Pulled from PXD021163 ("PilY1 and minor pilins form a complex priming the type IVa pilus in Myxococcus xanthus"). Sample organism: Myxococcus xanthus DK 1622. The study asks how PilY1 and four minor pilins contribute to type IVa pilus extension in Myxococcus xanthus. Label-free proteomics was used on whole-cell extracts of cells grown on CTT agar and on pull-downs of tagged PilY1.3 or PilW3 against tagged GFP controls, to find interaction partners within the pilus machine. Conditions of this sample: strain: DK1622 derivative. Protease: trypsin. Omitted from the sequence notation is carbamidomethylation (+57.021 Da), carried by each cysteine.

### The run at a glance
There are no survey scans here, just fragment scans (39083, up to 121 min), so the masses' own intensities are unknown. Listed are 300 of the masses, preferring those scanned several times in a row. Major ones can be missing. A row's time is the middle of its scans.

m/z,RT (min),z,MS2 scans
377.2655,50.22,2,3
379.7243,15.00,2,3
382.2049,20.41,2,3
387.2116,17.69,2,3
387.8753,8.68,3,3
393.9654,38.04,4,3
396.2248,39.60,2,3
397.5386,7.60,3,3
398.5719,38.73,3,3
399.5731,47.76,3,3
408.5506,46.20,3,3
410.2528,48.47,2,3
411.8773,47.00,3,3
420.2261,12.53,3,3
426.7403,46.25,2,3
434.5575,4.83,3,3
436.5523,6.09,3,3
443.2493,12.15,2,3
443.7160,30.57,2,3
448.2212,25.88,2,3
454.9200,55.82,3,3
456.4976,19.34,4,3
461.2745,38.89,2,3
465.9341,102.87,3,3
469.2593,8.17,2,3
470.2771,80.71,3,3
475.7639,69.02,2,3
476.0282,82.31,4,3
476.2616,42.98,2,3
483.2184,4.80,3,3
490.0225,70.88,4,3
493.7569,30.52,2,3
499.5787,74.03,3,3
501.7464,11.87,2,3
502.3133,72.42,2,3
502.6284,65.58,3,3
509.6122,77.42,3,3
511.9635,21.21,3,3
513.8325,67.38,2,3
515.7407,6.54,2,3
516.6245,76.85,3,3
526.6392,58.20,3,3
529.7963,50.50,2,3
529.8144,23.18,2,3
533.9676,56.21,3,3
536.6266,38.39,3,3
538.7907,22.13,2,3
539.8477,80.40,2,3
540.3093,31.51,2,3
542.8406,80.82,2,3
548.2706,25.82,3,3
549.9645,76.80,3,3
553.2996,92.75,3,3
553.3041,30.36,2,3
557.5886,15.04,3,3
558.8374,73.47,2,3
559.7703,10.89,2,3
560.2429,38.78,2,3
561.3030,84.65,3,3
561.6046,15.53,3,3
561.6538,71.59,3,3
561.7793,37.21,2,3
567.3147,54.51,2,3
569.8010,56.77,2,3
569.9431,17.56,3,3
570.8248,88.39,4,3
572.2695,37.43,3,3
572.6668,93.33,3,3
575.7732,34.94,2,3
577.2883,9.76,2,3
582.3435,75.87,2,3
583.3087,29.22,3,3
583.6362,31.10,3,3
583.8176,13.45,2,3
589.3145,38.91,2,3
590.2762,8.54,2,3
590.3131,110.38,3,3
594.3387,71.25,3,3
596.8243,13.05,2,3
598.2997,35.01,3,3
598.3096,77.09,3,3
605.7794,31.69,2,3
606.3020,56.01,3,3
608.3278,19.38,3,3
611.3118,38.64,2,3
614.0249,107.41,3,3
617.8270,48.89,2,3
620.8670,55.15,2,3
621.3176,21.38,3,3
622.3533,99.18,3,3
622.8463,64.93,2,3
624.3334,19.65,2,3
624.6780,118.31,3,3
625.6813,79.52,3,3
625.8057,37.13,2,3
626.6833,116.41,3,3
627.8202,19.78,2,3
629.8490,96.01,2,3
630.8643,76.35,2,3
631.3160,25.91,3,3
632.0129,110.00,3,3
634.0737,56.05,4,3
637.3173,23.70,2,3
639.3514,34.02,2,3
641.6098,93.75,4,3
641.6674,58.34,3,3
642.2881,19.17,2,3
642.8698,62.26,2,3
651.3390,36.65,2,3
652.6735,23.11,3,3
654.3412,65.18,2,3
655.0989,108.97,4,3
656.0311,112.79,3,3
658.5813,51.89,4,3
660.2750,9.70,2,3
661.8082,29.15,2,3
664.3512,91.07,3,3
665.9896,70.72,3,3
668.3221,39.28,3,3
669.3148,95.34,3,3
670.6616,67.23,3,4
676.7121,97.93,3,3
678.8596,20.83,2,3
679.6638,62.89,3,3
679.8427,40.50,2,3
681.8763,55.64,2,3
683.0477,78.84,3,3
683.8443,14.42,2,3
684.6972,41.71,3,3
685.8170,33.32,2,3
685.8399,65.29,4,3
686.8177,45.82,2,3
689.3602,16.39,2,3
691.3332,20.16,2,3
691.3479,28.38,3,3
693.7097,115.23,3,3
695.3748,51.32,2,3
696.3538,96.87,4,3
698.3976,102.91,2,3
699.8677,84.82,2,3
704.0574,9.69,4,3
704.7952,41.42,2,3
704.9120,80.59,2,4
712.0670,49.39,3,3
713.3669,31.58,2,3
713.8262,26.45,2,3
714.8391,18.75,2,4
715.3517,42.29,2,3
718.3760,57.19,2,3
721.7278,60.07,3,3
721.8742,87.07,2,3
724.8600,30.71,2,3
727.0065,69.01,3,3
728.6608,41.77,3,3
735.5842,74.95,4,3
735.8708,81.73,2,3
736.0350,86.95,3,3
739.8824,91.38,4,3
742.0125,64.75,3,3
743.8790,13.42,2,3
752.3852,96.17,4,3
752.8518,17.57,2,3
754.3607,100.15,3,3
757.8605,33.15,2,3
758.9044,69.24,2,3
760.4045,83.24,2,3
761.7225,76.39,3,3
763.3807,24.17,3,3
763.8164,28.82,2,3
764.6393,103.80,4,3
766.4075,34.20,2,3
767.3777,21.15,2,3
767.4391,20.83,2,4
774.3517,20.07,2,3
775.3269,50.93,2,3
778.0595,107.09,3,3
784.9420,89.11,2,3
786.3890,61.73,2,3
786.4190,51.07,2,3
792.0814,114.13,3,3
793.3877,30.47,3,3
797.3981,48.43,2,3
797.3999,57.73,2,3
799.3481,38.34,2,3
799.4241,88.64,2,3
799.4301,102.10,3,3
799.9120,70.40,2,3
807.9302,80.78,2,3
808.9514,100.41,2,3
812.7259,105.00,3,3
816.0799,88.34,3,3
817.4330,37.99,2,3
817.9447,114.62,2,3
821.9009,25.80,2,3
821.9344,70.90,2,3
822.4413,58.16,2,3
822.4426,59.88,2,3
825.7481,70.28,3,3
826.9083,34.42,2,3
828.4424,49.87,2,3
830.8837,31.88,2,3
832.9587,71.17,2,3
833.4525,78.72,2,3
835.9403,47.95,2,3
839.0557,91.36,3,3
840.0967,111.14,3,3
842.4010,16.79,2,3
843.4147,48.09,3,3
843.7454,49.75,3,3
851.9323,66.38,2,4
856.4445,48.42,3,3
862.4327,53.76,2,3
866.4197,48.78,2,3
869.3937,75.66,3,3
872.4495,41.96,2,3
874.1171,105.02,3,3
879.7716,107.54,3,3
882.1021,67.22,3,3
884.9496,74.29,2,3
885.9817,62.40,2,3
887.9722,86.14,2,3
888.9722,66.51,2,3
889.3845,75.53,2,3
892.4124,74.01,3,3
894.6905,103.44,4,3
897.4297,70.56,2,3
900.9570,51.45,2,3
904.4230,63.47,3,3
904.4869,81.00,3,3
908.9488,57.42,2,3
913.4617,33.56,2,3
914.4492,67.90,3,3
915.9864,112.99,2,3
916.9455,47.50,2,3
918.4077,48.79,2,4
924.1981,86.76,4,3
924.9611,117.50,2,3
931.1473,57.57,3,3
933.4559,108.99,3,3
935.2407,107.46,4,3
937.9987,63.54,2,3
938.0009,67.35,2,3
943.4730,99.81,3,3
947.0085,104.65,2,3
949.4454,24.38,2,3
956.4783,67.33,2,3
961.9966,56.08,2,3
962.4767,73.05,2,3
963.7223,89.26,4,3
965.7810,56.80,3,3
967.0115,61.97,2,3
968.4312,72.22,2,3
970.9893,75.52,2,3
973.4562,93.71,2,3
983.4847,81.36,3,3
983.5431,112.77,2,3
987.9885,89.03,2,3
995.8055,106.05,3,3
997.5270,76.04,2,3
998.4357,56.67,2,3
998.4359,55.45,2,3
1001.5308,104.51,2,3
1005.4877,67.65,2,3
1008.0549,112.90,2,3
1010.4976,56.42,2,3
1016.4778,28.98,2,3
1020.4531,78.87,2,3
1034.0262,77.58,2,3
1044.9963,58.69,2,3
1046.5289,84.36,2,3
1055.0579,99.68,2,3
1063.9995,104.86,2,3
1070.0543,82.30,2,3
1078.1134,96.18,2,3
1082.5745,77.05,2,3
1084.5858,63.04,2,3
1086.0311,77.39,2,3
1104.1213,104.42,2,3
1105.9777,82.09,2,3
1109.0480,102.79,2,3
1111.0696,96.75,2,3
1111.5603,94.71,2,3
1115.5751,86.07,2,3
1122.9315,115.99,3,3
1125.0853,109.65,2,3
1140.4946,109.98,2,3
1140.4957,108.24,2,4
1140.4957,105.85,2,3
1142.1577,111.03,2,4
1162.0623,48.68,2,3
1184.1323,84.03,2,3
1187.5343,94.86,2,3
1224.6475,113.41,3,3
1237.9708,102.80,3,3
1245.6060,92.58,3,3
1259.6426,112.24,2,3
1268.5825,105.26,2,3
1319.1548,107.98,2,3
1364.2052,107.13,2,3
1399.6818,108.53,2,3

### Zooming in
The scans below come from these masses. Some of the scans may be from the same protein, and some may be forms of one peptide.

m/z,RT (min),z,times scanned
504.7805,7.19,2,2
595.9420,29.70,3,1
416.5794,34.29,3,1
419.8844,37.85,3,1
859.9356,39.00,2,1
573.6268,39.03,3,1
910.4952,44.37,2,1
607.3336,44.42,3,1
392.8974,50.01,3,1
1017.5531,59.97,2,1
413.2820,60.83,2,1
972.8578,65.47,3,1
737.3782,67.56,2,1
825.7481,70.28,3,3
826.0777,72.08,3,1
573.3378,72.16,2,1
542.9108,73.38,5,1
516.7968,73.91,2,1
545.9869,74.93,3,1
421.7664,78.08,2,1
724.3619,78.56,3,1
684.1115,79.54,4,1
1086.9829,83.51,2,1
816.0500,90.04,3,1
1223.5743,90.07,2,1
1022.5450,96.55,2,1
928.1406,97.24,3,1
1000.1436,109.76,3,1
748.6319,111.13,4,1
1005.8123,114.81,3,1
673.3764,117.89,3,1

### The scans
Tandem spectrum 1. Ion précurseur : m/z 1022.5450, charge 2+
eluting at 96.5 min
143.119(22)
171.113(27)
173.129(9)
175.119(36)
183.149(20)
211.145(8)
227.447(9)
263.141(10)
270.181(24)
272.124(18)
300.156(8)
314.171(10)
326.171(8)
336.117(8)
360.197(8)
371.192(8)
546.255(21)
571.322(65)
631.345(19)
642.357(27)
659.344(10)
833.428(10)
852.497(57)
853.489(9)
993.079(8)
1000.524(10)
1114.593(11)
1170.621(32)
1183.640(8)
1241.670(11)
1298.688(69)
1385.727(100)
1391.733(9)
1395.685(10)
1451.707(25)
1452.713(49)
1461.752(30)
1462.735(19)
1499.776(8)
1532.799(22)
Match: GLVLEAYGAGNFPIAPELGR - almost certain
Ion assignments: 143.119 is a2 | 171.113 is b2 | 175.119 is y1 | 183.149 is internal PI-CO | 211.145 is internal PI | 270.181 is b3 | 300.156 is internal ELG | 314.171 is internal LEA | 571.322 is y5 | 642.357 is y6 | 852.497 is y8 | 1170.621 is y11 | 1241.670 is y12 | 1298.688 is y13 | 1385.727 is b14-NH3 | 1461.752 is y14 | 1532.799 is y15

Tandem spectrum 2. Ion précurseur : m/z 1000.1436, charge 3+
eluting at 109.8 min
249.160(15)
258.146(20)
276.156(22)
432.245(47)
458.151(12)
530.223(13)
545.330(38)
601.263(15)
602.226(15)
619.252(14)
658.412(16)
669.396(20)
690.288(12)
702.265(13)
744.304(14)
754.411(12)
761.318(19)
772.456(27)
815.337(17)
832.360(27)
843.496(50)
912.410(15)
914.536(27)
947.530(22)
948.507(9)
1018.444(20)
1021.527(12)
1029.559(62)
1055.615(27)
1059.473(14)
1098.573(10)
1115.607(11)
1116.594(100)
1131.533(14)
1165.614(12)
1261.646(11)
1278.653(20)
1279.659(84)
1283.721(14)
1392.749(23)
Match: SSGMANAAAAWLDDSSAIYSN[+0.9840]AANILGVEK - almost certain
Ion assignments: 258.146 is y2-H2O | 276.156 is y2 | 432.245 is y4 | 530.223 is internal WLDD | 545.330 is y5 | 602.226 is b7-NH3 | 619.252 is b7 | 658.412 is y6 | 690.288 is b8 | 744.304 is b9-NH3 | 761.318 is b9 | 772.456 is y7 | 815.337 is b10-NH3 | 832.360 is b10 | 843.496 is y8 | 914.536 is y9 | 1018.444 is b11 | 1029.559 is y10 | 1098.573 is y11-H2O | 1116.594 is y11 | 1131.533 is b12 | 1261.646 is y12-H2O | 1279.659 is y12 | 1392.749 is y13

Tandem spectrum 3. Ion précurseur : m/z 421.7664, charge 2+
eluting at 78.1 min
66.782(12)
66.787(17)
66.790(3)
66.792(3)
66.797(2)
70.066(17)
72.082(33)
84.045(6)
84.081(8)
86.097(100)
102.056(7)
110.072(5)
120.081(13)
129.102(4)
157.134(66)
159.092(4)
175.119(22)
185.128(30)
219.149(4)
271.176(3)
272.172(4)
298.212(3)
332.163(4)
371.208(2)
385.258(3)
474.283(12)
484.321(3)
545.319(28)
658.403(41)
Match: ALLAWLR - highly likely
Ion assignments: 86.097 is imm L/I | 157.134 is a2 | 159.092 is imm W | 175.119 is y1 | 185.128 is b2 | 271.176 is y2-NH3 | 298.212 is b3 | 371.208 is internal LAW | 474.283 is y3 | 545.319 is y4 | 658.403 is y5

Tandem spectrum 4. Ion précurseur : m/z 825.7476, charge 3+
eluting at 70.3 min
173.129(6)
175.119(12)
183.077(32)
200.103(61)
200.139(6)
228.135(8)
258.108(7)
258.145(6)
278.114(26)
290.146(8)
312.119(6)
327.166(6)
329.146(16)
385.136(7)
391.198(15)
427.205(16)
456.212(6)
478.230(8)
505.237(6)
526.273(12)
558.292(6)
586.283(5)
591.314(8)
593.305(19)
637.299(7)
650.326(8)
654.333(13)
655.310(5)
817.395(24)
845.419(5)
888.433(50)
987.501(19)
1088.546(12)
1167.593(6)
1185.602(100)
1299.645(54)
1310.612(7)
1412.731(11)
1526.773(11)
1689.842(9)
Match: AQESGLSIYNINPTVAYQVHDR - almost certain
Ion assignments: 175.119 is y1 | 183.077 is b2-NH3 | 200.103 is b2 | 200.139 is internal NI-CO | 228.135 is internal NI | 258.108 is internal QE | 258.145 is internal SGL | 278.114 is internal YN | 290.146 is y2 | 312.119 is b3-NH3 | 329.146 is b3 | 391.198 is internal IYN | 427.205 is y3 | 478.230 is internal SIYN | 505.237 is internal YNIN | 526.273 is y4 | 558.292 is a6 | 586.283 is b6 | 593.305 is y10++ | 650.326 is y11++ | 654.333 is y5 | 655.310 is b7-H2O | 817.395 is y6 | 845.419 is y14++ | 888.433 is y7 | 987.501 is y8 | 1088.546 is y9 | 1167.593 is y10-H2O | 1185.602 is y10 | 1299.645 is y11 | 1412.731 is y12 | 1526.773 is y13 | 1689.842 is y14

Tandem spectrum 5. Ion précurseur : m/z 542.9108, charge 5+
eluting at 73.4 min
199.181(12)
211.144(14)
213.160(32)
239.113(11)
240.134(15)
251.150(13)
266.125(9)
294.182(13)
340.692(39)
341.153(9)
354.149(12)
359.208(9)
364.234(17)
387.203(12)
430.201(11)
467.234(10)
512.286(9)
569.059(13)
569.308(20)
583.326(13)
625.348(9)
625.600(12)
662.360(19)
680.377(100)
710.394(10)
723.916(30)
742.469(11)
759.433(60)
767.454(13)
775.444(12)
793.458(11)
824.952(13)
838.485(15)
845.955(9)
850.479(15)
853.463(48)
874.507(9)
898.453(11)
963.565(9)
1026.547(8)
Match: VLLLHTGGTLGMAGGRPSALKPAAFFK - highly likely
Ion assignments: 213.160 is b2 | 239.113 is internal HT | 240.134 is internal PAA | 251.150 is internal LH | 294.182 is y2 | 340.692 is y6++ | 364.234 is internal LLH | 387.203 is internal PAAF | 512.286 is y4 | 569.308 is y17+++ | 583.326 is y5 | 680.377 is y6 | 723.916 is y14++ | 759.433 is y15++ | 824.952 is y16++ | 853.463 is y17++ | 874.507 is b9-H2O

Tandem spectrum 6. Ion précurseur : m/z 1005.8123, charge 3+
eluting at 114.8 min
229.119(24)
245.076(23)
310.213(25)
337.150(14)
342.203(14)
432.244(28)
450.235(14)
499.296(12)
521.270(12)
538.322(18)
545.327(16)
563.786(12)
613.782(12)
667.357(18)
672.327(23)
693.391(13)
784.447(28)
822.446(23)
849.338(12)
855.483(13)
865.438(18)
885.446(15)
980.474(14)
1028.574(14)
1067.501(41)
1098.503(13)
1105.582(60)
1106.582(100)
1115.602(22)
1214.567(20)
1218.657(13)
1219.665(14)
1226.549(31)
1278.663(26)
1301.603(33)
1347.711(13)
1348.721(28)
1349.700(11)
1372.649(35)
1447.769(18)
Match: SSGM[+15.9949]AN[+0.9840]AAAAWLDDSSAIYSNAANILGVEK via the M+1 peak - about even; else SSGM[+15.9949]ANAAAAWLDDSSAIYSNAANILGVEK via the M+2 peak - less likely
Ion assignments for the first candidate: 432.244 is y4 | 545.327 is y5 | 849.338 is b10 | 1028.574 is y10 | 1115.602 is y11 | 1278.663 is y12

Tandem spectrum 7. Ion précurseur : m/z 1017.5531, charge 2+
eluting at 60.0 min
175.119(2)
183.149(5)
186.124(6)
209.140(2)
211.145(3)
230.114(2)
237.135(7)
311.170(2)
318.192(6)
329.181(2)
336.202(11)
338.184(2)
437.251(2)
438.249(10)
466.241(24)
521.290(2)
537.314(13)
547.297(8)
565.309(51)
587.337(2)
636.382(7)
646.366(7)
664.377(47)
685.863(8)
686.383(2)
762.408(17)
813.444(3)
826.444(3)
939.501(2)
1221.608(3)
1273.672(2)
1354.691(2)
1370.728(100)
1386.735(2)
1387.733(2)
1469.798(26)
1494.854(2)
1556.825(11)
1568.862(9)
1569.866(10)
Match: GATVHVVPPVTVDGVVASSSR - highly likely
Ion assignments: 175.119 is y1 | 209.140 is internal VH-CO | 230.114 is b3 | 237.135 is internal VH | 311.170 is b4-H2O | 329.181 is b4 | 336.202 is internal VHV | 338.184 is internal TVH | 437.251 is internal TVHV | 438.249 is a5 | 466.241 is b5 | 537.314 is a6 | 547.297 is b6-H2O | 565.309 is b6 | 636.382 is a7 | 646.366 is b7-H2O | 664.377 is b7 | 685.863 is y14++ | 762.408 is y8 | 1273.672 is y13 | 1370.728 is y14 | 1469.798 is y15 | 1568.862 is y16 | 1569.866 is y16 isotope

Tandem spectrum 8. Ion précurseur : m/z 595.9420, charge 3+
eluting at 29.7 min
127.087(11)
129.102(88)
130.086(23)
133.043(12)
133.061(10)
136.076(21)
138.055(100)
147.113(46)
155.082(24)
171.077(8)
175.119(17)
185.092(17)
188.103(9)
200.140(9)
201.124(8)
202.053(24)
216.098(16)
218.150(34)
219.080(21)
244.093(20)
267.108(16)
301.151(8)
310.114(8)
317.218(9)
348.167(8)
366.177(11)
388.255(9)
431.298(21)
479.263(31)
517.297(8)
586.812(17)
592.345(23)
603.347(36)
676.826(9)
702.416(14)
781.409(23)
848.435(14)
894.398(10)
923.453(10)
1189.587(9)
Match: unknown

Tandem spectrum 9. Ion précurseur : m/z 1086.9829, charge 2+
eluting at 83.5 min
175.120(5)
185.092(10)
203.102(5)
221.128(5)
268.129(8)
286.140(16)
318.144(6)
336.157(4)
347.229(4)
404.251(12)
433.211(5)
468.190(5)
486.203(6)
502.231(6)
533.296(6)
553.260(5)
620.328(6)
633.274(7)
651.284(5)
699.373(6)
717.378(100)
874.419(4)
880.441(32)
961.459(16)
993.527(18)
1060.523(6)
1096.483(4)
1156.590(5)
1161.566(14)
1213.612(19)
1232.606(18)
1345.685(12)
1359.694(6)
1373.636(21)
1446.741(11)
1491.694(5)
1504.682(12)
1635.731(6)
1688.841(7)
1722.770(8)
Match: TTTFSMMCGYLYPSEGSLK - almost certain
Ion assignments: 185.092 is b2-H2O | 203.102 is b2 | 286.140 is b3-H2O | 318.144 is internal TFS-H2O | 336.157 is internal TFS | 347.229 is y3 | 404.251 is y4 | 433.211 is b4-H2O | 533.296 is y5 | 620.328 is y6 | 651.284 is b6-H2O | 699.373 is y7-H2O | 717.378 is y7 | 880.441 is y8 | 993.527 is y9 | 1156.590 is y10 | 1213.612 is y11 | 1373.636 is y12 | 1504.682 is y13 | 1635.731 is y14 | 1722.770 is y15
Further peaks fit a co-eluting peptide: IENENQTLATVSFQNYFR (2+, m/z 1087.53): 175.120 is y1 | 874.419 is y6 | 961.459 is y7 | 1060.523 is y8 | 1161.566 is y9 | 1232.606 is y10 | 1345.685 is y11 | 1446.741 is y12 | 1688.841 is y14

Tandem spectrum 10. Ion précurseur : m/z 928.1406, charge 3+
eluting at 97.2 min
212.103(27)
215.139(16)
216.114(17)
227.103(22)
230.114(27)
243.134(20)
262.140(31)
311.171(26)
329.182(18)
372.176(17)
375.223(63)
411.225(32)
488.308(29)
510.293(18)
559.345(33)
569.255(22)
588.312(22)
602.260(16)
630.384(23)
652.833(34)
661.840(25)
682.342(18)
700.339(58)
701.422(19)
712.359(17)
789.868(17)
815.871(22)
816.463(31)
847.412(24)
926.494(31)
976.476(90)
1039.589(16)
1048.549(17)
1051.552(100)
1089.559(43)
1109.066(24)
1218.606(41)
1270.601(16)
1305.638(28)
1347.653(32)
Match: QTVVVSSHNLQELEELCDAAAILDK - almost certain
Ion assignments: 212.103 is b2-H2O | 215.139 is internal EL-CO | 230.114 is b2 | 243.134 is internal EL | 262.140 is y2 | 311.171 is b3-H2O | 329.182 is b3 | 372.176 is internal ELE | 375.223 is y3 | 411.225 is b4-NH3 | 488.308 is y4 | 510.293 is b5-NH3 | 559.345 is y5 | 588.312 is b11-H2O++ | 630.384 is y6 | 652.833 is b12-H2O++ | 661.840 is b12++ | 701.422 is y7 | 976.476 is y9 | 1048.549 is b10-NH3 | 1089.559 is y10 | 1218.606 is y11 | 1305.638 is b12-NH3 | 1347.653 is y12

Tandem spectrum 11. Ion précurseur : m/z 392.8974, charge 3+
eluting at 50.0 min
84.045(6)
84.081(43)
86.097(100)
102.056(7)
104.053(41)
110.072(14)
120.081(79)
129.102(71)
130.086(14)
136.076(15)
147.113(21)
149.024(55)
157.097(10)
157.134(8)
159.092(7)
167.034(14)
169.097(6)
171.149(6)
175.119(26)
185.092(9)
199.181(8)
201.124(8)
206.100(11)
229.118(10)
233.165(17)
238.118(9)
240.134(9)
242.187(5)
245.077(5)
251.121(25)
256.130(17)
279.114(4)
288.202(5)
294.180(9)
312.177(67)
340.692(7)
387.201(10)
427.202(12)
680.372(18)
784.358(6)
Compared with scan 5, this peptide measures about 1533.85 Da lighter. Shared peaks include scan 5's y2, y6 and y6++.
Match: PSALKPAAFFK - almost certain
Ion assignments: 84.081 is imm K-NH3 | 86.097 is imm L/I | 120.081 is imm F | 129.102 is y1-H2O | 130.086 is y1-NH3 | 147.113 is y1 | 157.097 is a2 | 185.092 is b2 | 238.118 is b3-H2O | 240.134 is internal PAA | 256.130 is b3 | 294.180 is y2 | 340.692 is y6++ | 387.201 is internal PAAF | 680.372 is y6

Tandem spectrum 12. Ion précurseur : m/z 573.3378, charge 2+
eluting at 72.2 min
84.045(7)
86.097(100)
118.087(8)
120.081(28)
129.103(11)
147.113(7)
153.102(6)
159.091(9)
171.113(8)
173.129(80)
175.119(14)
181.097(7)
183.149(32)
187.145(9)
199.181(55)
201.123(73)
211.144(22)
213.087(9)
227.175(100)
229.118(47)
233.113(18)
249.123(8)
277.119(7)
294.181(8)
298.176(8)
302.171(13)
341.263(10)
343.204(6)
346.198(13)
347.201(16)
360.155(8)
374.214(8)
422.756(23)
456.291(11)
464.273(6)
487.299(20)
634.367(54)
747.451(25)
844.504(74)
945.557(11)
Match: SLTPLFLQAR - almost certain
Ion assignments: 84.045 is imm Q-NH3 | 86.097 is imm L/I | 120.081 is imm F | 173.129 is a2 | 175.119 is y1 | 183.149 is internal PL-CO | 201.123 is b2 | 211.144 is internal PL | 302.171 is b3 | 374.214 is y3 | 422.756 is y7++ | 464.273 is y8-H2O++ | 487.299 is y4 | 634.367 is y5 | 747.451 is y6 | 844.504 is y7 | 945.557 is y8

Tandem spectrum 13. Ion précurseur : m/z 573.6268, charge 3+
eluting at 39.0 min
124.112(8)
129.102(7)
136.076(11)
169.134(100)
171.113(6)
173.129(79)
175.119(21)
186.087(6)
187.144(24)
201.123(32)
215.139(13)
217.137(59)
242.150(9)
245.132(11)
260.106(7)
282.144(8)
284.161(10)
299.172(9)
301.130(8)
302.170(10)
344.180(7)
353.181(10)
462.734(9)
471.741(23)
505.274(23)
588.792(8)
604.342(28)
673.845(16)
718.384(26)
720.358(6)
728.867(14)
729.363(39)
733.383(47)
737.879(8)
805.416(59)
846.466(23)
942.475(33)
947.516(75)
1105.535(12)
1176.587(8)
Match: LMQGLAYHSGSSGALAR - almost certain
Ion assignments: 136.076 is imm Y | 175.119 is y1 | 217.137 is a2 | 242.150 is internal GLA | 245.132 is b2 | 299.172 is internal QGL | 462.734 is y10-H2O++ | 471.741 is y10++ | 588.792 is y12++ | 673.845 is y14++ | 718.384 is y8 | 728.867 is y15-H2O++ | 729.363 is y15-NH3++ | 737.879 is y15++ | 805.416 is y9 | 942.475 is y10 | 1105.535 is y11 | 1176.587 is y12
Further peaks fit a co-eluting peptide: TVTLEVSSGVR (2+, m/z 574.32): 201.123 is b2 | 302.170 is b3 | 505.274 is y5 | 604.342 is y6 | 733.383 is y7 | 846.466 is y8 | 947.516 is y9

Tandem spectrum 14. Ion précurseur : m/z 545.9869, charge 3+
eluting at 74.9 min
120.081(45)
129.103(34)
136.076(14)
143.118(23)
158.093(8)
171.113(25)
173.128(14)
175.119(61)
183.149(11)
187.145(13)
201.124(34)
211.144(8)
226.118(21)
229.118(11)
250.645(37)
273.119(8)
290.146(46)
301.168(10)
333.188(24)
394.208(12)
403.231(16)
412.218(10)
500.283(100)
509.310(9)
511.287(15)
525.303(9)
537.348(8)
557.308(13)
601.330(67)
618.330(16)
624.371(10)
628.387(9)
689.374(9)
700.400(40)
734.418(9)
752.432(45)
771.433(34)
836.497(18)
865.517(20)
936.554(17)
Match: LPQSVVAGIAVTPLDR - almost certain
Ion assignments: 143.118 is internal VA-CO | 158.093 is y1-NH3 | 171.113 is internal VA | 173.128 is internal VT-CO | 175.119 is y1 | 183.149 is a2 | 201.124 is internal VT | 211.144 is b2 | 226.118 is internal PQ | 229.118 is internal LD | 250.645 is y4++ | 273.119 is y2-NH3 | 290.146 is y2 | 301.168 is y5++ | 403.231 is y3 | 412.218 is internal PQSV | 500.283 is y4 | 511.287 is internal PQSVV | 525.303 is b5 | 601.330 is y5 | 624.371 is b6 | 700.400 is y6 | 734.418 is b8-H2O | 752.432 is b8 | 771.433 is y7 | 865.517 is b9 | 936.554 is b10

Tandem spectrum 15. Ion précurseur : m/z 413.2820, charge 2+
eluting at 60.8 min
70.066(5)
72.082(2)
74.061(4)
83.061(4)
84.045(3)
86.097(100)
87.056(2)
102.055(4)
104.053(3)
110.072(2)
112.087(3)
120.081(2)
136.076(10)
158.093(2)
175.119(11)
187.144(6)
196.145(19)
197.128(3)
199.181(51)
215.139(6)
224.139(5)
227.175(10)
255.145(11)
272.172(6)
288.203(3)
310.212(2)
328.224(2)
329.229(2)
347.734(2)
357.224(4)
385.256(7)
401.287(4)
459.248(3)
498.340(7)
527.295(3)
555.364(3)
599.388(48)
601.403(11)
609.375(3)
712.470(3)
Match: LITLLPR - highly likely; else LLTLIPR - less likely
Ion assignments for the first candidate: 70.066 is imm P | 74.061 is imm T | 86.097 is imm L/I | 112.087 is imm R-NH3 | 158.093 is y1-NH3 | 175.119 is y1 | 187.144 is internal IT-CO | 197.128 is internal IT-H2O | 199.181 is a2 | 215.139 is internal IT | 227.175 is b2 | 255.145 is y2-NH3 | 272.172 is y2 | 310.212 is b3-H2O | 328.224 is b3 | 347.734 is y6-H2O++ | 385.256 is y3 | 498.340 is y4 | 599.388 is y5 | 712.470 is y6

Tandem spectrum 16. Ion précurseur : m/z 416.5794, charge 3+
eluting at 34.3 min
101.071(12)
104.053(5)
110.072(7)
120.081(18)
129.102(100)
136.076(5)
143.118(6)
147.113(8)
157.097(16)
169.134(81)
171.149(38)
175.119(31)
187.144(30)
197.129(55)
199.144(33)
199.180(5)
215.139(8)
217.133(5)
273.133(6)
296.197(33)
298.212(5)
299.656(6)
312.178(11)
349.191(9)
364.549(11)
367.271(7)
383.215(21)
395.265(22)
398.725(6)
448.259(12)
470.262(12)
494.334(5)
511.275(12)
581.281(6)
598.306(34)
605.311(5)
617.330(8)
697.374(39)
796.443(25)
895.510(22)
Match: GVPVVVVSQAHR - almost certain
Ion assignments: 101.071 is imm Q | 110.072 is imm H | 129.102 is a2 | 157.097 is b2 | 169.134 is internal VP-CO | 171.149 is internal VV-CO | 175.119 is y1 | 197.129 is internal VP | 199.144 is internal VV | 296.197 is internal VPV | 298.212 is internal VVV | 299.656 is y5++ | 312.178 is y2 | 349.191 is y6++ | 364.549 is y10+++ | 383.215 is y3 | 395.265 is internal VPVV | 398.725 is y7++ | 448.259 is y8++ | 494.334 is internal PVVVV | 511.275 is y4 | 581.281 is y5-NH3 | 598.306 is y5 | 697.374 is y6 | 796.443 is y7 | 895.510 is y8

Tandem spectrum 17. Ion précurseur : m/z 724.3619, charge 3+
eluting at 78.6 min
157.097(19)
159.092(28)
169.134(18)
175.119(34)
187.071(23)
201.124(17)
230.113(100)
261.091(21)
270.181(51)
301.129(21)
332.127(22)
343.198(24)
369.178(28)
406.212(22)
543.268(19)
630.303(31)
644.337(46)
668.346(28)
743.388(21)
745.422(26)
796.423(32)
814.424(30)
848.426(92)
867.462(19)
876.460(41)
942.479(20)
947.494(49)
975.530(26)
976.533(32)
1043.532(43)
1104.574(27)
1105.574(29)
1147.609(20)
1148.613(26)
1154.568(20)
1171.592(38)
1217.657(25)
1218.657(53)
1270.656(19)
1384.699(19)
Match: VGLMEAWNVQTQALSHGMAK - almost certain
Ion assignments: 157.097 is b2 | 159.092 is imm W | 201.124 is y2-NH3 | 270.181 is b3 | 332.127 is internal MEA | 406.212 is y4 | 543.268 is y5 | 630.303 is y6 | 743.388 is y7 | 814.424 is y8 | 942.479 is y9 | 1043.532 is y10 | 1154.568 is y11-NH3 | 1171.592 is y11 | 1270.656 is y12 | 1384.699 is y13
Further peaks fit a co-eluting peptide: EGISLVGFPVSADR (2+, m/z 723.88): 175.119 is y1 | 187.071 is b2 | 644.337 is y6 | 848.426 is y8 | 947.494 is y9 | 1147.609 is y11

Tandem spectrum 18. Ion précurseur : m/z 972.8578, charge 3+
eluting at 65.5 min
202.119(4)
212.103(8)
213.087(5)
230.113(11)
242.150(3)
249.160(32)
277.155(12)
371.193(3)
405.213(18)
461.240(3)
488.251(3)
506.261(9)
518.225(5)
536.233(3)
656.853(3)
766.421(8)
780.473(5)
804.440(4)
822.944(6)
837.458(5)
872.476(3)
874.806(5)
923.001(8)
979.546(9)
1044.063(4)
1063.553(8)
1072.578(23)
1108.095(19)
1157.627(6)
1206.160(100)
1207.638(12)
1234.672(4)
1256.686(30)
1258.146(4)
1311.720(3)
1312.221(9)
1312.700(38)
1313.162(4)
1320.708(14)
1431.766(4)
Match: YIQTPVAGELTVGRPTVAPEAPAGPPATR - almost certain
Ion assignments: 202.119 is internal QT-CO | 212.103 is internal QT-H2O | 230.113 is internal QT | 242.150 is internal IQ | 249.160 is a2 | 277.155 is b2 | 371.193 is internal AGEL | 405.213 is b3 | 488.251 is b4-H2O | 506.261 is b4 | 766.421 is y8 | 822.944 is y17++ | 837.458 is y9 | 872.476 is y18++ | 923.001 is y19++ | 979.546 is y20++ | 1044.063 is y21++ | 1063.553 is y11 | 1108.095 is y23++ | 1157.627 is y24++ | 1206.160 is y25++ | 1256.686 is y26++ | 1320.708 is y27++ | 1431.766 is y15

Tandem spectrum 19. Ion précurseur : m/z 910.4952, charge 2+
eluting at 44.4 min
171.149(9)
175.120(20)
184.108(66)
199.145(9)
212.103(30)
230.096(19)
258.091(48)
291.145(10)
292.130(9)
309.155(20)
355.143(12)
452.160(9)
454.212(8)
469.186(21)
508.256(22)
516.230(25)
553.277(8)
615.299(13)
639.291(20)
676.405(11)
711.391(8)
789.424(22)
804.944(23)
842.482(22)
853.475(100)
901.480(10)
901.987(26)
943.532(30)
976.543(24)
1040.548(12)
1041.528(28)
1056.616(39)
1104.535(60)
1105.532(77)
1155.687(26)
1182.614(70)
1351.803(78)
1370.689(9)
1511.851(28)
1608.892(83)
Match: NPPCPVVLTGSQRPLGK - almost certain
Ion assignments: 171.149 is internal VV-CO | 184.108 is a2 | 199.145 is internal VV | 212.103 is b2 | 230.096 is internal PC-CO | 258.091 is internal PC | 291.145 is b3-H2O | 292.130 is b3-NH3 | 309.155 is b3 | 355.143 is internal PPC | 452.160 is b4-NH3 | 454.212 is internal PCPV | 469.186 is b4 | 553.277 is internal PCPVV | 676.405 is y13++ | 804.944 is y15++ | 842.482 is y8 | 853.475 is y16++ | 901.987 is p-NH3++ | 943.532 is y9 | 1056.616 is y10 | 1105.532 is b11-NH3 | 1155.687 is y11 | 1351.803 is y13 | 1511.851 is y14 | 1608.892 is y15

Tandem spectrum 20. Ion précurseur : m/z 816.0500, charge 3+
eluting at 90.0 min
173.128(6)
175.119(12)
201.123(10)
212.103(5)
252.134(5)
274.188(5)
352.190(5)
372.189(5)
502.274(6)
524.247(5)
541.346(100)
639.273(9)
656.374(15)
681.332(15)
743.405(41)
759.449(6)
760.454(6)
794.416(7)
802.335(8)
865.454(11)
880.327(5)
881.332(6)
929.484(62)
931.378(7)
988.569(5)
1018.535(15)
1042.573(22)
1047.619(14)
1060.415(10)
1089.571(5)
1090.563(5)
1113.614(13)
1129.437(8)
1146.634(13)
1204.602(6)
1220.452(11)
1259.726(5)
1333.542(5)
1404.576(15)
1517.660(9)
Match: GHSLEDYEECLALWSDPAVVR - almost certain
Ion assignments: 173.128 is internal SL-CO | 175.119 is y1 | 201.123 is internal SL | 274.188 is y2 | 524.247 is b5 | 541.346 is y5 | 639.273 is b6 | 656.374 is y6 | 743.405 is y7 | 802.335 is b7 | 929.484 is y8 | 931.378 is b8 | 1042.573 is y9 | 1060.415 is b9 | 1113.614 is y10 | 1220.452 is b10 | 1333.542 is b11 | 1404.576 is b12 | 1517.660 is b13
Further peaks fit a co-eluting peptide: MGHEDYFPATAMNIALGGGFTSR (3+, m/z 815.04): 681.332 is y7 | 794.416 is y8 | 865.454 is y9 | 880.327 is b7

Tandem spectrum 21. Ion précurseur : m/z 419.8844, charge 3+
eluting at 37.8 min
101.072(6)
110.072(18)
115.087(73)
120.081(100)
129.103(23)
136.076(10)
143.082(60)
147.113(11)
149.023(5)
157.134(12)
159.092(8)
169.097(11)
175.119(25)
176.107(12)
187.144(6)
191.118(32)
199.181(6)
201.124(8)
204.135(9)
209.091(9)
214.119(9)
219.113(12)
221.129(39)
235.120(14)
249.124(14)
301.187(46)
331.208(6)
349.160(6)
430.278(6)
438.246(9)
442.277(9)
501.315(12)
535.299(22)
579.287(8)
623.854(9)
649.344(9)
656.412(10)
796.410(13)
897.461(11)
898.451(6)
Match: AAAFTFNPHPGK - almost certain
Ion assignments: 110.072 is imm H | 115.087 is a2 | 120.081 is imm F | 129.103 is y1-H2O | 143.082 is b2 | 147.113 is y1 | 191.118 is internal AF-CO | 204.135 is y2 | 214.119 is b3 | 219.113 is internal AF | 221.129 is internal FT-CO | 235.120 is internal PH | 249.124 is internal FT | 301.187 is y3 | 349.160 is internal NPH | 438.246 is y4 | 535.299 is y5 | 649.344 is y6 | 796.410 is y7 | 897.461 is y8

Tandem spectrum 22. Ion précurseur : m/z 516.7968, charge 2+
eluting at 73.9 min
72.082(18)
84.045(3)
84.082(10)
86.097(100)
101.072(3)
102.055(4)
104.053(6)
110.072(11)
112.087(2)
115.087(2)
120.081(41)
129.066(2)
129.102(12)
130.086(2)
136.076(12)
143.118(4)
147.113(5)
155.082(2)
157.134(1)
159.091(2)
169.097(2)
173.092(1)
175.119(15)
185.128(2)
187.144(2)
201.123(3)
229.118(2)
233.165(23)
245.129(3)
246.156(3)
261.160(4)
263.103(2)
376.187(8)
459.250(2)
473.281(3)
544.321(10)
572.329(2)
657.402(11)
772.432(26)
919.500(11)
Match: IFDLANLAR - almost certain
Ion assignments: 86.097 is imm L/I | 112.087 is imm R-NH3 | 120.081 is imm F | 157.134 is internal LA-CO | 175.119 is y1 | 185.128 is internal LA | 201.123 is internal DL-CO | 229.118 is internal DL | 233.165 is a2 | 246.156 is y2 | 261.160 is b2 | 263.103 is internal FD | 376.187 is b3 | 473.281 is y4 | 544.321 is y5 | 657.402 is y6 | 772.432 is y7 | 919.500 is y8

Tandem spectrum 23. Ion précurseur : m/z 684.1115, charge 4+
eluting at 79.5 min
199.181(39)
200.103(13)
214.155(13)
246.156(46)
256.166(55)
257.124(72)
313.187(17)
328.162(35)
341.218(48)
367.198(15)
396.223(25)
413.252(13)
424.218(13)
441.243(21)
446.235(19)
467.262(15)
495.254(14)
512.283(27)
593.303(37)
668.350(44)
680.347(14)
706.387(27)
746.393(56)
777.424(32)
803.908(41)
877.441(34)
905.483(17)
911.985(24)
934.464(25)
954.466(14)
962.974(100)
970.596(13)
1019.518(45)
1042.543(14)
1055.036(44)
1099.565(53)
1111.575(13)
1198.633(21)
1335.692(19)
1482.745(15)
Match: ALAGQALALGNFDGVHVGHQALFAEAR - almost certain
Ion assignments: 200.103 is internal QA | 246.156 is y2 | 256.166 is b3 | 257.124 is internal AGQ | 313.187 is b4 | 328.162 is internal AGQA | 413.252 is a5 | 424.218 is b5-NH3 | 441.243 is b5 | 446.235 is y4 | 495.254 is b6-NH3 | 512.283 is b6 | 593.303 is y5 | 668.350 is y12++ | 706.387 is y6 | 746.393 is y14++ | 777.424 is y7 | 803.908 is y15++ | 877.441 is y16++ | 905.483 is y8 | 934.464 is y17++ | 954.466 is y18-NH3++ | 962.974 is y18++ | 1019.518 is y19++ | 1042.543 is y9 | 1055.036 is y20++ | 1099.565 is y10 | 1111.575 is y21++ | 1198.633 is y11 | 1335.692 is y12

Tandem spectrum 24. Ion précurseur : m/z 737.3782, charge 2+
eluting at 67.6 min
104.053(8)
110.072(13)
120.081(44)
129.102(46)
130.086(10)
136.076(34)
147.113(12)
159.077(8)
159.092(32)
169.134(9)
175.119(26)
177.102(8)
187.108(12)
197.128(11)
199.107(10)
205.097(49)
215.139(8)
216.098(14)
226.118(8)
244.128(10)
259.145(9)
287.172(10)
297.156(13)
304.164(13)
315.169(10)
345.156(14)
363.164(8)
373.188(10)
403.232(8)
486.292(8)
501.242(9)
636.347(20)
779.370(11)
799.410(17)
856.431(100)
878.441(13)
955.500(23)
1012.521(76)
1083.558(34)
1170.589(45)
Match: FGVSAGVGYSFGAVR - almost certain
Ion assignments: 120.081 is imm F | 136.076 is imm Y | 159.077 is internal SA | 175.119 is y1 | 177.102 is a2 | 187.108 is internal VS | 205.097 is b2 | 216.098 is internal SAG | 226.118 is internal GVS-H2O | 244.128 is internal GVS | 304.164 is b3 | 315.169 is internal GVSA | 363.164 is internal SFGA | 373.188 is b4-H2O | 501.242 is b6-H2O | 636.347 is y6 | 799.410 is y7 | 856.431 is y8 | 955.500 is y9 | 1012.521 is y10 | 1083.558 is y11 | 1170.589 is y12

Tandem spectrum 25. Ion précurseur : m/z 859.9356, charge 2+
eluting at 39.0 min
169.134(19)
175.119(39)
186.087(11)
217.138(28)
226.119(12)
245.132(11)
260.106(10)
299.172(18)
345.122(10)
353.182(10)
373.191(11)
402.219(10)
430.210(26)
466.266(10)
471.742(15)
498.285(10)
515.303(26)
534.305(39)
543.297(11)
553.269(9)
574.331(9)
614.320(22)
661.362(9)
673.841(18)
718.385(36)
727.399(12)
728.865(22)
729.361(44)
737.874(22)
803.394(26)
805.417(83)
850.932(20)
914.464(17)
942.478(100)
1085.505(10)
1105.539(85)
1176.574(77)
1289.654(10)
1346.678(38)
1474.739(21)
The same neutral mass as scan 13, at another charge and at about the same time. Recurring here: that scan's y8, y9, y10, y10++, y11, y12, y14++ and y15++.
Match: LMQGLAYHSGSSGALAR - almost certain
Ion assignments: 175.119 is y1 | 186.087 is internal QG | 217.138 is a2 | 245.132 is b2 | 260.106 is internal MQ | 299.172 is internal QGL | 373.191 is b3 | 402.219 is a4 | 430.210 is b4 | 471.742 is y10++ | 515.303 is a5 | 543.297 is b5 | 553.269 is y11++ | 574.331 is y6 | 661.362 is y7 | 673.841 is y14++ | 718.385 is y8 | 728.865 is y15-H2O++ | 729.361 is y15-NH3++ | 737.874 is y15++ | 803.394 is y16++ | 805.417 is y9 | 850.932 is p-H2O++ | 942.478 is y10 | 1105.539 is y11 | 1176.574 is y12 | 1289.654 is y13 | 1346.678 is y14 | 1474.739 is y15

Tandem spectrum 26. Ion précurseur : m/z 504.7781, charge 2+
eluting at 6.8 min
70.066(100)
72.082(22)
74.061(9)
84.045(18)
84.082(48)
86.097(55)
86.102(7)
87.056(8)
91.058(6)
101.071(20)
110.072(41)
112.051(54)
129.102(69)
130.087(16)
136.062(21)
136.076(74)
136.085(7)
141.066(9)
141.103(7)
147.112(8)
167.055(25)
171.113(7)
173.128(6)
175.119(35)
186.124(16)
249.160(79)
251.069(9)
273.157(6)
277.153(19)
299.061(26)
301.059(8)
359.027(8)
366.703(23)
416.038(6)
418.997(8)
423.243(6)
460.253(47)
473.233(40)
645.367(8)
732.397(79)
Match: YISGKPSTR - almost certain
Ion assignments: 70.066 is imm P | 74.061 is imm T | 84.082 is imm K-NH3 | 86.097 is imm L/I | 136.076 is imm Y | 175.119 is y1 | 186.124 is internal GK | 249.160 is a2 | 273.157 is internal SGK | 277.153 is b2 | 366.703 is y7++ | 423.243 is y8++ | 460.253 is y4 | 645.367 is y6 | 732.397 is y7

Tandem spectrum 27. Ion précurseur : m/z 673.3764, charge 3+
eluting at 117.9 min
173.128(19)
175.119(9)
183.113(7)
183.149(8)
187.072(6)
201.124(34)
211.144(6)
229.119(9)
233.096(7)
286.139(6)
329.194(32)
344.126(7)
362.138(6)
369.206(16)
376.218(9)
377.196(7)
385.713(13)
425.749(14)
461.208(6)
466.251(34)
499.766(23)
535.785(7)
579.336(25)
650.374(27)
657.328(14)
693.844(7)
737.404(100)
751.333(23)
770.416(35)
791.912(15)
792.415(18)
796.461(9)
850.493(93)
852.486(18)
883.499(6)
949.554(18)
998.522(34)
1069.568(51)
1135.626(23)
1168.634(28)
Match: SDARLNLIDAVLSALHGPR - almost certain
Ion assignments: 173.128 is internal LS-CO | 175.119 is y1 | 183.113 is internal LS-H2O | 187.072 is internal DA | 201.124 is internal LS | 229.119 is internal ID | 286.139 is internal DAV | 329.194 is y3 | 369.206 is y7++ | 377.196 is b7-NH3++ | 385.713 is b7++ | 425.749 is y8++ | 466.251 is y4 | 499.766 is b9++ | 579.336 is y5 | 650.374 is y6 | 657.328 is b6 | 737.404 is y7 | 770.416 is b7 | 850.493 is y8 | 883.499 is b8 | 949.554 is y9 | 998.522 is b9 | 1069.568 is b10 | 1135.626 is y11 | 1168.634 is b11
Further peaks fit a co-eluting peptide: MTEVKPGVPHFYLTIEVDMEAASK (4+, m/z 673.84): 233.096 is b2 | 362.138 is b3 | 376.218 is y4 | 461.208 is b4 | 751.333 is y7

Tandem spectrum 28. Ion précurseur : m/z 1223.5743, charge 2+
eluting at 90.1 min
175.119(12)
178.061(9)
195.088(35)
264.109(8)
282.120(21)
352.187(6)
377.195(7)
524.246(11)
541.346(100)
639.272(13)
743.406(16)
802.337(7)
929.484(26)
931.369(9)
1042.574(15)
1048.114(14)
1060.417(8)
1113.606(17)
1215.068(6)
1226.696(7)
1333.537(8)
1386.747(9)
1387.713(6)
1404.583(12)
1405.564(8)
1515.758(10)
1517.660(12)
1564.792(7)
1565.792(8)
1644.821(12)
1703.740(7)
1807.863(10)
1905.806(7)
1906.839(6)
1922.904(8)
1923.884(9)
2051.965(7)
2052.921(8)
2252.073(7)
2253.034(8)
The same neutral mass as scan 20, at another charge and at about the same time. Shared peaks include scan 20's b12, b13, y1, y5, y7, y8, y9 and y10.
Match: GHSLEDYEECLALWSDPAVVR - almost certain
Ion assignments: 175.119 is y1 | 195.088 is b2 | 264.109 is b3-H2O | 282.120 is b3 | 377.195 is b4-H2O | 524.246 is b5 | 541.346 is y5 | 639.272 is b6 | 743.406 is y7 | 802.337 is b7 | 929.484 is y8 | 931.369 is b8 | 1042.574 is y9 | 1060.417 is b9 | 1113.606 is y10 | 1215.068 is p-NH3++ | 1226.696 is y11 | 1333.537 is b11 | 1386.747 is y12 | 1404.583 is b12 | 1515.758 is y13 | 1517.660 is b13 | 1644.821 is y14 | 1703.740 is b14 | 1807.863 is y15 | 1905.806 is b16 | 1922.904 is y16 | 2051.965 is y17 | 2252.073 is y19

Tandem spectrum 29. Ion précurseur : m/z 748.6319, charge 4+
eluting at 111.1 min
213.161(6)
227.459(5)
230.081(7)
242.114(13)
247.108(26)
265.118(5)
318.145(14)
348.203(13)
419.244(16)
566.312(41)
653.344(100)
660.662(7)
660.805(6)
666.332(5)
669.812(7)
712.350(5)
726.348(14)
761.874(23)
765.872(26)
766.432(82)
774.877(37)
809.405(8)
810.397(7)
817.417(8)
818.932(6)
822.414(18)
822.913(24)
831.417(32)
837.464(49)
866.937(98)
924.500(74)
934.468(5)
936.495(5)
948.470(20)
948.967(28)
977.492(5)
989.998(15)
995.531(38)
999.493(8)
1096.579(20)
Match: LPHFDGAVVTHGTDTLAYTASALSFMLR - highly likely
Ion assignments: 247.108 is internal YT-H2O | 265.118 is internal YT | 348.203 is b3 | 419.244 is y3 | 566.312 is y4 | 653.344 is y5 | 666.332 is b19+++ | 765.872 is b15-H2O++ | 766.432 is y6 | 774.877 is b15++ | 809.405 is b24+++ | 822.414 is b16-H2O++ | 822.913 is b16-H2O++ isotope | 831.417 is b16++ | 837.464 is y7 | 866.937 is b17++ | 924.500 is y8 | 936.495 is b9 | 948.470 is b18++ | 948.967 is b18++ isotope | 995.531 is y9 | 1096.579 is y10

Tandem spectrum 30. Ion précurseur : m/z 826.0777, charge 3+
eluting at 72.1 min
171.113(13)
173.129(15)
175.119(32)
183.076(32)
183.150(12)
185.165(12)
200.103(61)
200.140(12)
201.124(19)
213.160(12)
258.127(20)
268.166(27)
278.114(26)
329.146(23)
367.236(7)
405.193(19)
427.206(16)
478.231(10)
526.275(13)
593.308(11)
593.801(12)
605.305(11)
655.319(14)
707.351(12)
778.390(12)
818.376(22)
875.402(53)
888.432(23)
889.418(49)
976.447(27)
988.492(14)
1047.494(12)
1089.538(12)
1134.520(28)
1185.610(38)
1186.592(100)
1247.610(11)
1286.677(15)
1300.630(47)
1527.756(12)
Relative to scan 4, this peptide measures about 0.99 Da heavier. Recurring here: scan 4's b2, b3, y1, y3 and y4. Moved by the same mass: that scan's y5 to 655.319, y6 to 818.376, y7 to 889.418, y8 to 988.492, y9 to 1089.538.
Match: AQESGLSIYNINPTVAYQ[+0.9840]VHDR - almost certain
Ion assignments: 171.113 is internal GL | 173.129 is internal LS-CO | 175.119 is y1 | 183.076 is b2-NH3 | 200.103 is b2 | 201.124 is internal LS | 278.114 is internal YN | 329.146 is b3 | 427.206 is y3 | 478.231 is internal SIYN | 526.275 is y4 | 593.801 is y10++ | 655.319 is y5 | 818.376 is y6 | 889.418 is y7 | 988.492 is y8 | 1089.538 is y9 | 1186.592 is y10 | 1300.630 is y11 | 1527.756 is y13

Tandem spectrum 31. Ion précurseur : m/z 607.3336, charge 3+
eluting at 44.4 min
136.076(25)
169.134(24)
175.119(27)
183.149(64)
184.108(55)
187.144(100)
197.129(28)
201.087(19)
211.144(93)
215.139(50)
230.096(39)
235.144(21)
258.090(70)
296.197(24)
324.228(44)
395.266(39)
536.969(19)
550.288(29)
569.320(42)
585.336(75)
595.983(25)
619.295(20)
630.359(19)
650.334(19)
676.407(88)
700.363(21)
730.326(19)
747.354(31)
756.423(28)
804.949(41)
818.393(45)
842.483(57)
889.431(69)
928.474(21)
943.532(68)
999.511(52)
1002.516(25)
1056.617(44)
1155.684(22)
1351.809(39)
The same neutral mass as scan 19, in a different charge state and at about the same time. Recurring here: scan 19's y8, y9, y10, y11, y13, y13++ and y15++.
Match: NPPCPVVLTGSQRPLGK - highly likely
Ion assignments: 184.108 is a2 | 296.197 is internal PVV | 536.969 is y15+++ | 569.320 is y16+++ | 650.334 is internal PPCPVV | 676.407 is y13++ | 747.354 is b7-NH3 | 756.423 is y14++ | 804.949 is y15++ | 842.483 is y8 | 943.532 is y9 | 1056.617 is y10 | 1155.684 is y11 | 1351.809 is y13
Further peaks fit a co-eluting peptide: TLAEVDPEIAR (2+, m/z 607.33): 175.119 is y1 | 215.139 is b2 | 585.336 is y5 | 700.363 is y6 | 928.474 is y8 | 999.511 is y9

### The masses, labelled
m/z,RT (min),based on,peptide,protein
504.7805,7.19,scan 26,YISGKPSTR,"Acetyltransferase, GNAT family (Q1D1L6)"
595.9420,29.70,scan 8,unknown,-
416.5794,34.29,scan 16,GVPVVVVSQAHR,ansA
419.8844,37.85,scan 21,AAAFTFNPHPGK,ribF
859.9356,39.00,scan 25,LMQGLAYHSGSSGALAR,ansA
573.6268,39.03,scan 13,LMQGLAYHSGSSGALAR,ansA
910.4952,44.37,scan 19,NPPCPVVLTGSQRPLGK,ansA
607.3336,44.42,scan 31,NPPCPVVLTGSQRPLGK,ansA
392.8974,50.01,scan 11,PSALKPAAFFK,ansA
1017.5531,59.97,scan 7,GATVHVVPPVTVDGVVASSSR,ribF
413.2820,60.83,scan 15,LITLLPR,ribF
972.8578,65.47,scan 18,YIQTPVAGELTVGRPTVAPEAPAGPPATR,ansA
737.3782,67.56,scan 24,FGVSAGVGYSFGAVR,Outer membrane protein P1 (Q1CWS0)
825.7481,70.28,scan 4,AQESGLSIYNINPTVAYQVHDR,Outer membrane protein P1 (Q1CWS0)
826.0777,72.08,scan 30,AQESGLSIYNINPTVAYQ[+0.9840]VHDR,Outer membrane protein P1 (Q1CWS0)
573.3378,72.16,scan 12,SLTPLFLQAR,ansA
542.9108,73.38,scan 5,VLLLHTGGTLGMAGGRPSALKPAAFFK,ansA
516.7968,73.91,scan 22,IFDLANLAR,Abhydrolase domain-containing 18 (Q1CXA2)
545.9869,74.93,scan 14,LPQSVVAGIAVTPLDR,Outer membrane protein P1 (Q1CWS0)
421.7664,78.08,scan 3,ALLAWLR,Abhydrolase domain-containing 18 (Q1CXA2)
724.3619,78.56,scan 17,VGLMEAWNVQTQALSHGMAK,"ABC transporter, ATP-binding protein (Q1D7G4)"
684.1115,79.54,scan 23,ALAGQALALGNFDGVHVGHQALFAEAR,ribF
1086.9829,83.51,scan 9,TTTFSMMCGYLYPSEGSLK,"ABC transporter, ATP-binding protein (Q1D7G4)"
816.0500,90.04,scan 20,GHSLEDYEECLALWSDPAVVR,"Acetyltransferase, GNAT family (Q1D1L6)"
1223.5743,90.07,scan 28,GHSLEDYEECLALWSDPAVVR,"Acetyltransferase, GNAT family (Q1D1L6)"
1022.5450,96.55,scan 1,GLVLEAYGAGNFPIAPELGR,ansA
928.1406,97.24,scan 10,QTVVVSSHNLQELEELCDAAAILDK,"ABC transporter, ATP-binding protein (Q1D7G4)"
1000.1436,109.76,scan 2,SSGMANAAAAWLDDSSAIYSN[+0.9840]AANILGVEK,Outer membrane protein P1 (Q1CWS0)
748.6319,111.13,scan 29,LPHFDGAVVTHGTDTLAYTASALSFMLR,ansA
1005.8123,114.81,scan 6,SSGM[+15.9949]AN[+0.9840]AAAAWLDDSSAIYSNAANILGVEK via the M+1 peak (only a guess),"Outer membrane protein P1 (Q1CWS0), if the peptide is right"
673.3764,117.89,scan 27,SDARLNLIDAVLSALHGPR,ansA

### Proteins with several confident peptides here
- Scans 1, 5, 11, 12, 13, 16, 18, 19, 25, 27, 29 and 31: 10 peptides of asparaginase (ansA, Q1D1X2). These scans cover residues 4-30, 74-118, 121-139, 226-255, 258-269 and 303-348 of its 353 residues.
- Scans 2, 4, 14, 24 and 30: 4 peptides of Outer membrane protein P1 (MXAN_7040, Q1CWS0). These scans cover residues 30-59, 131-152, 247-262 and 344-358 of its 397 residues. Scan 6 may belong here too.
- Scans 3 and 22: 2 peptides of Abhydrolase domain-containing 18 (MXAN_6854, Q1CXA2). These scans cover residues 168-174 and 250-258 of its 329 residues.
- Scans 7, 15, 21 and 23: 4 peptides of Riboflavin biosynthesis protein (ribF, Q1D097). These scans cover residues 13-39, 44-55, 65-71 and 141-161 of its 308 residues.
- Scans 9, 10 and 17: 3 peptides of ABC transporter, ATP-binding protein (MXAN_3208, Q1D7G4). These scans cover residues 45-63, 121-140 and 183-207 of its 302 residues.
- Scans 20, 26 and 28: 2 peptides of Acetyltransferase, GNAT family (MXAN_5306, Q1D1L6). These scans cover residues 18-47 of its 182 residues.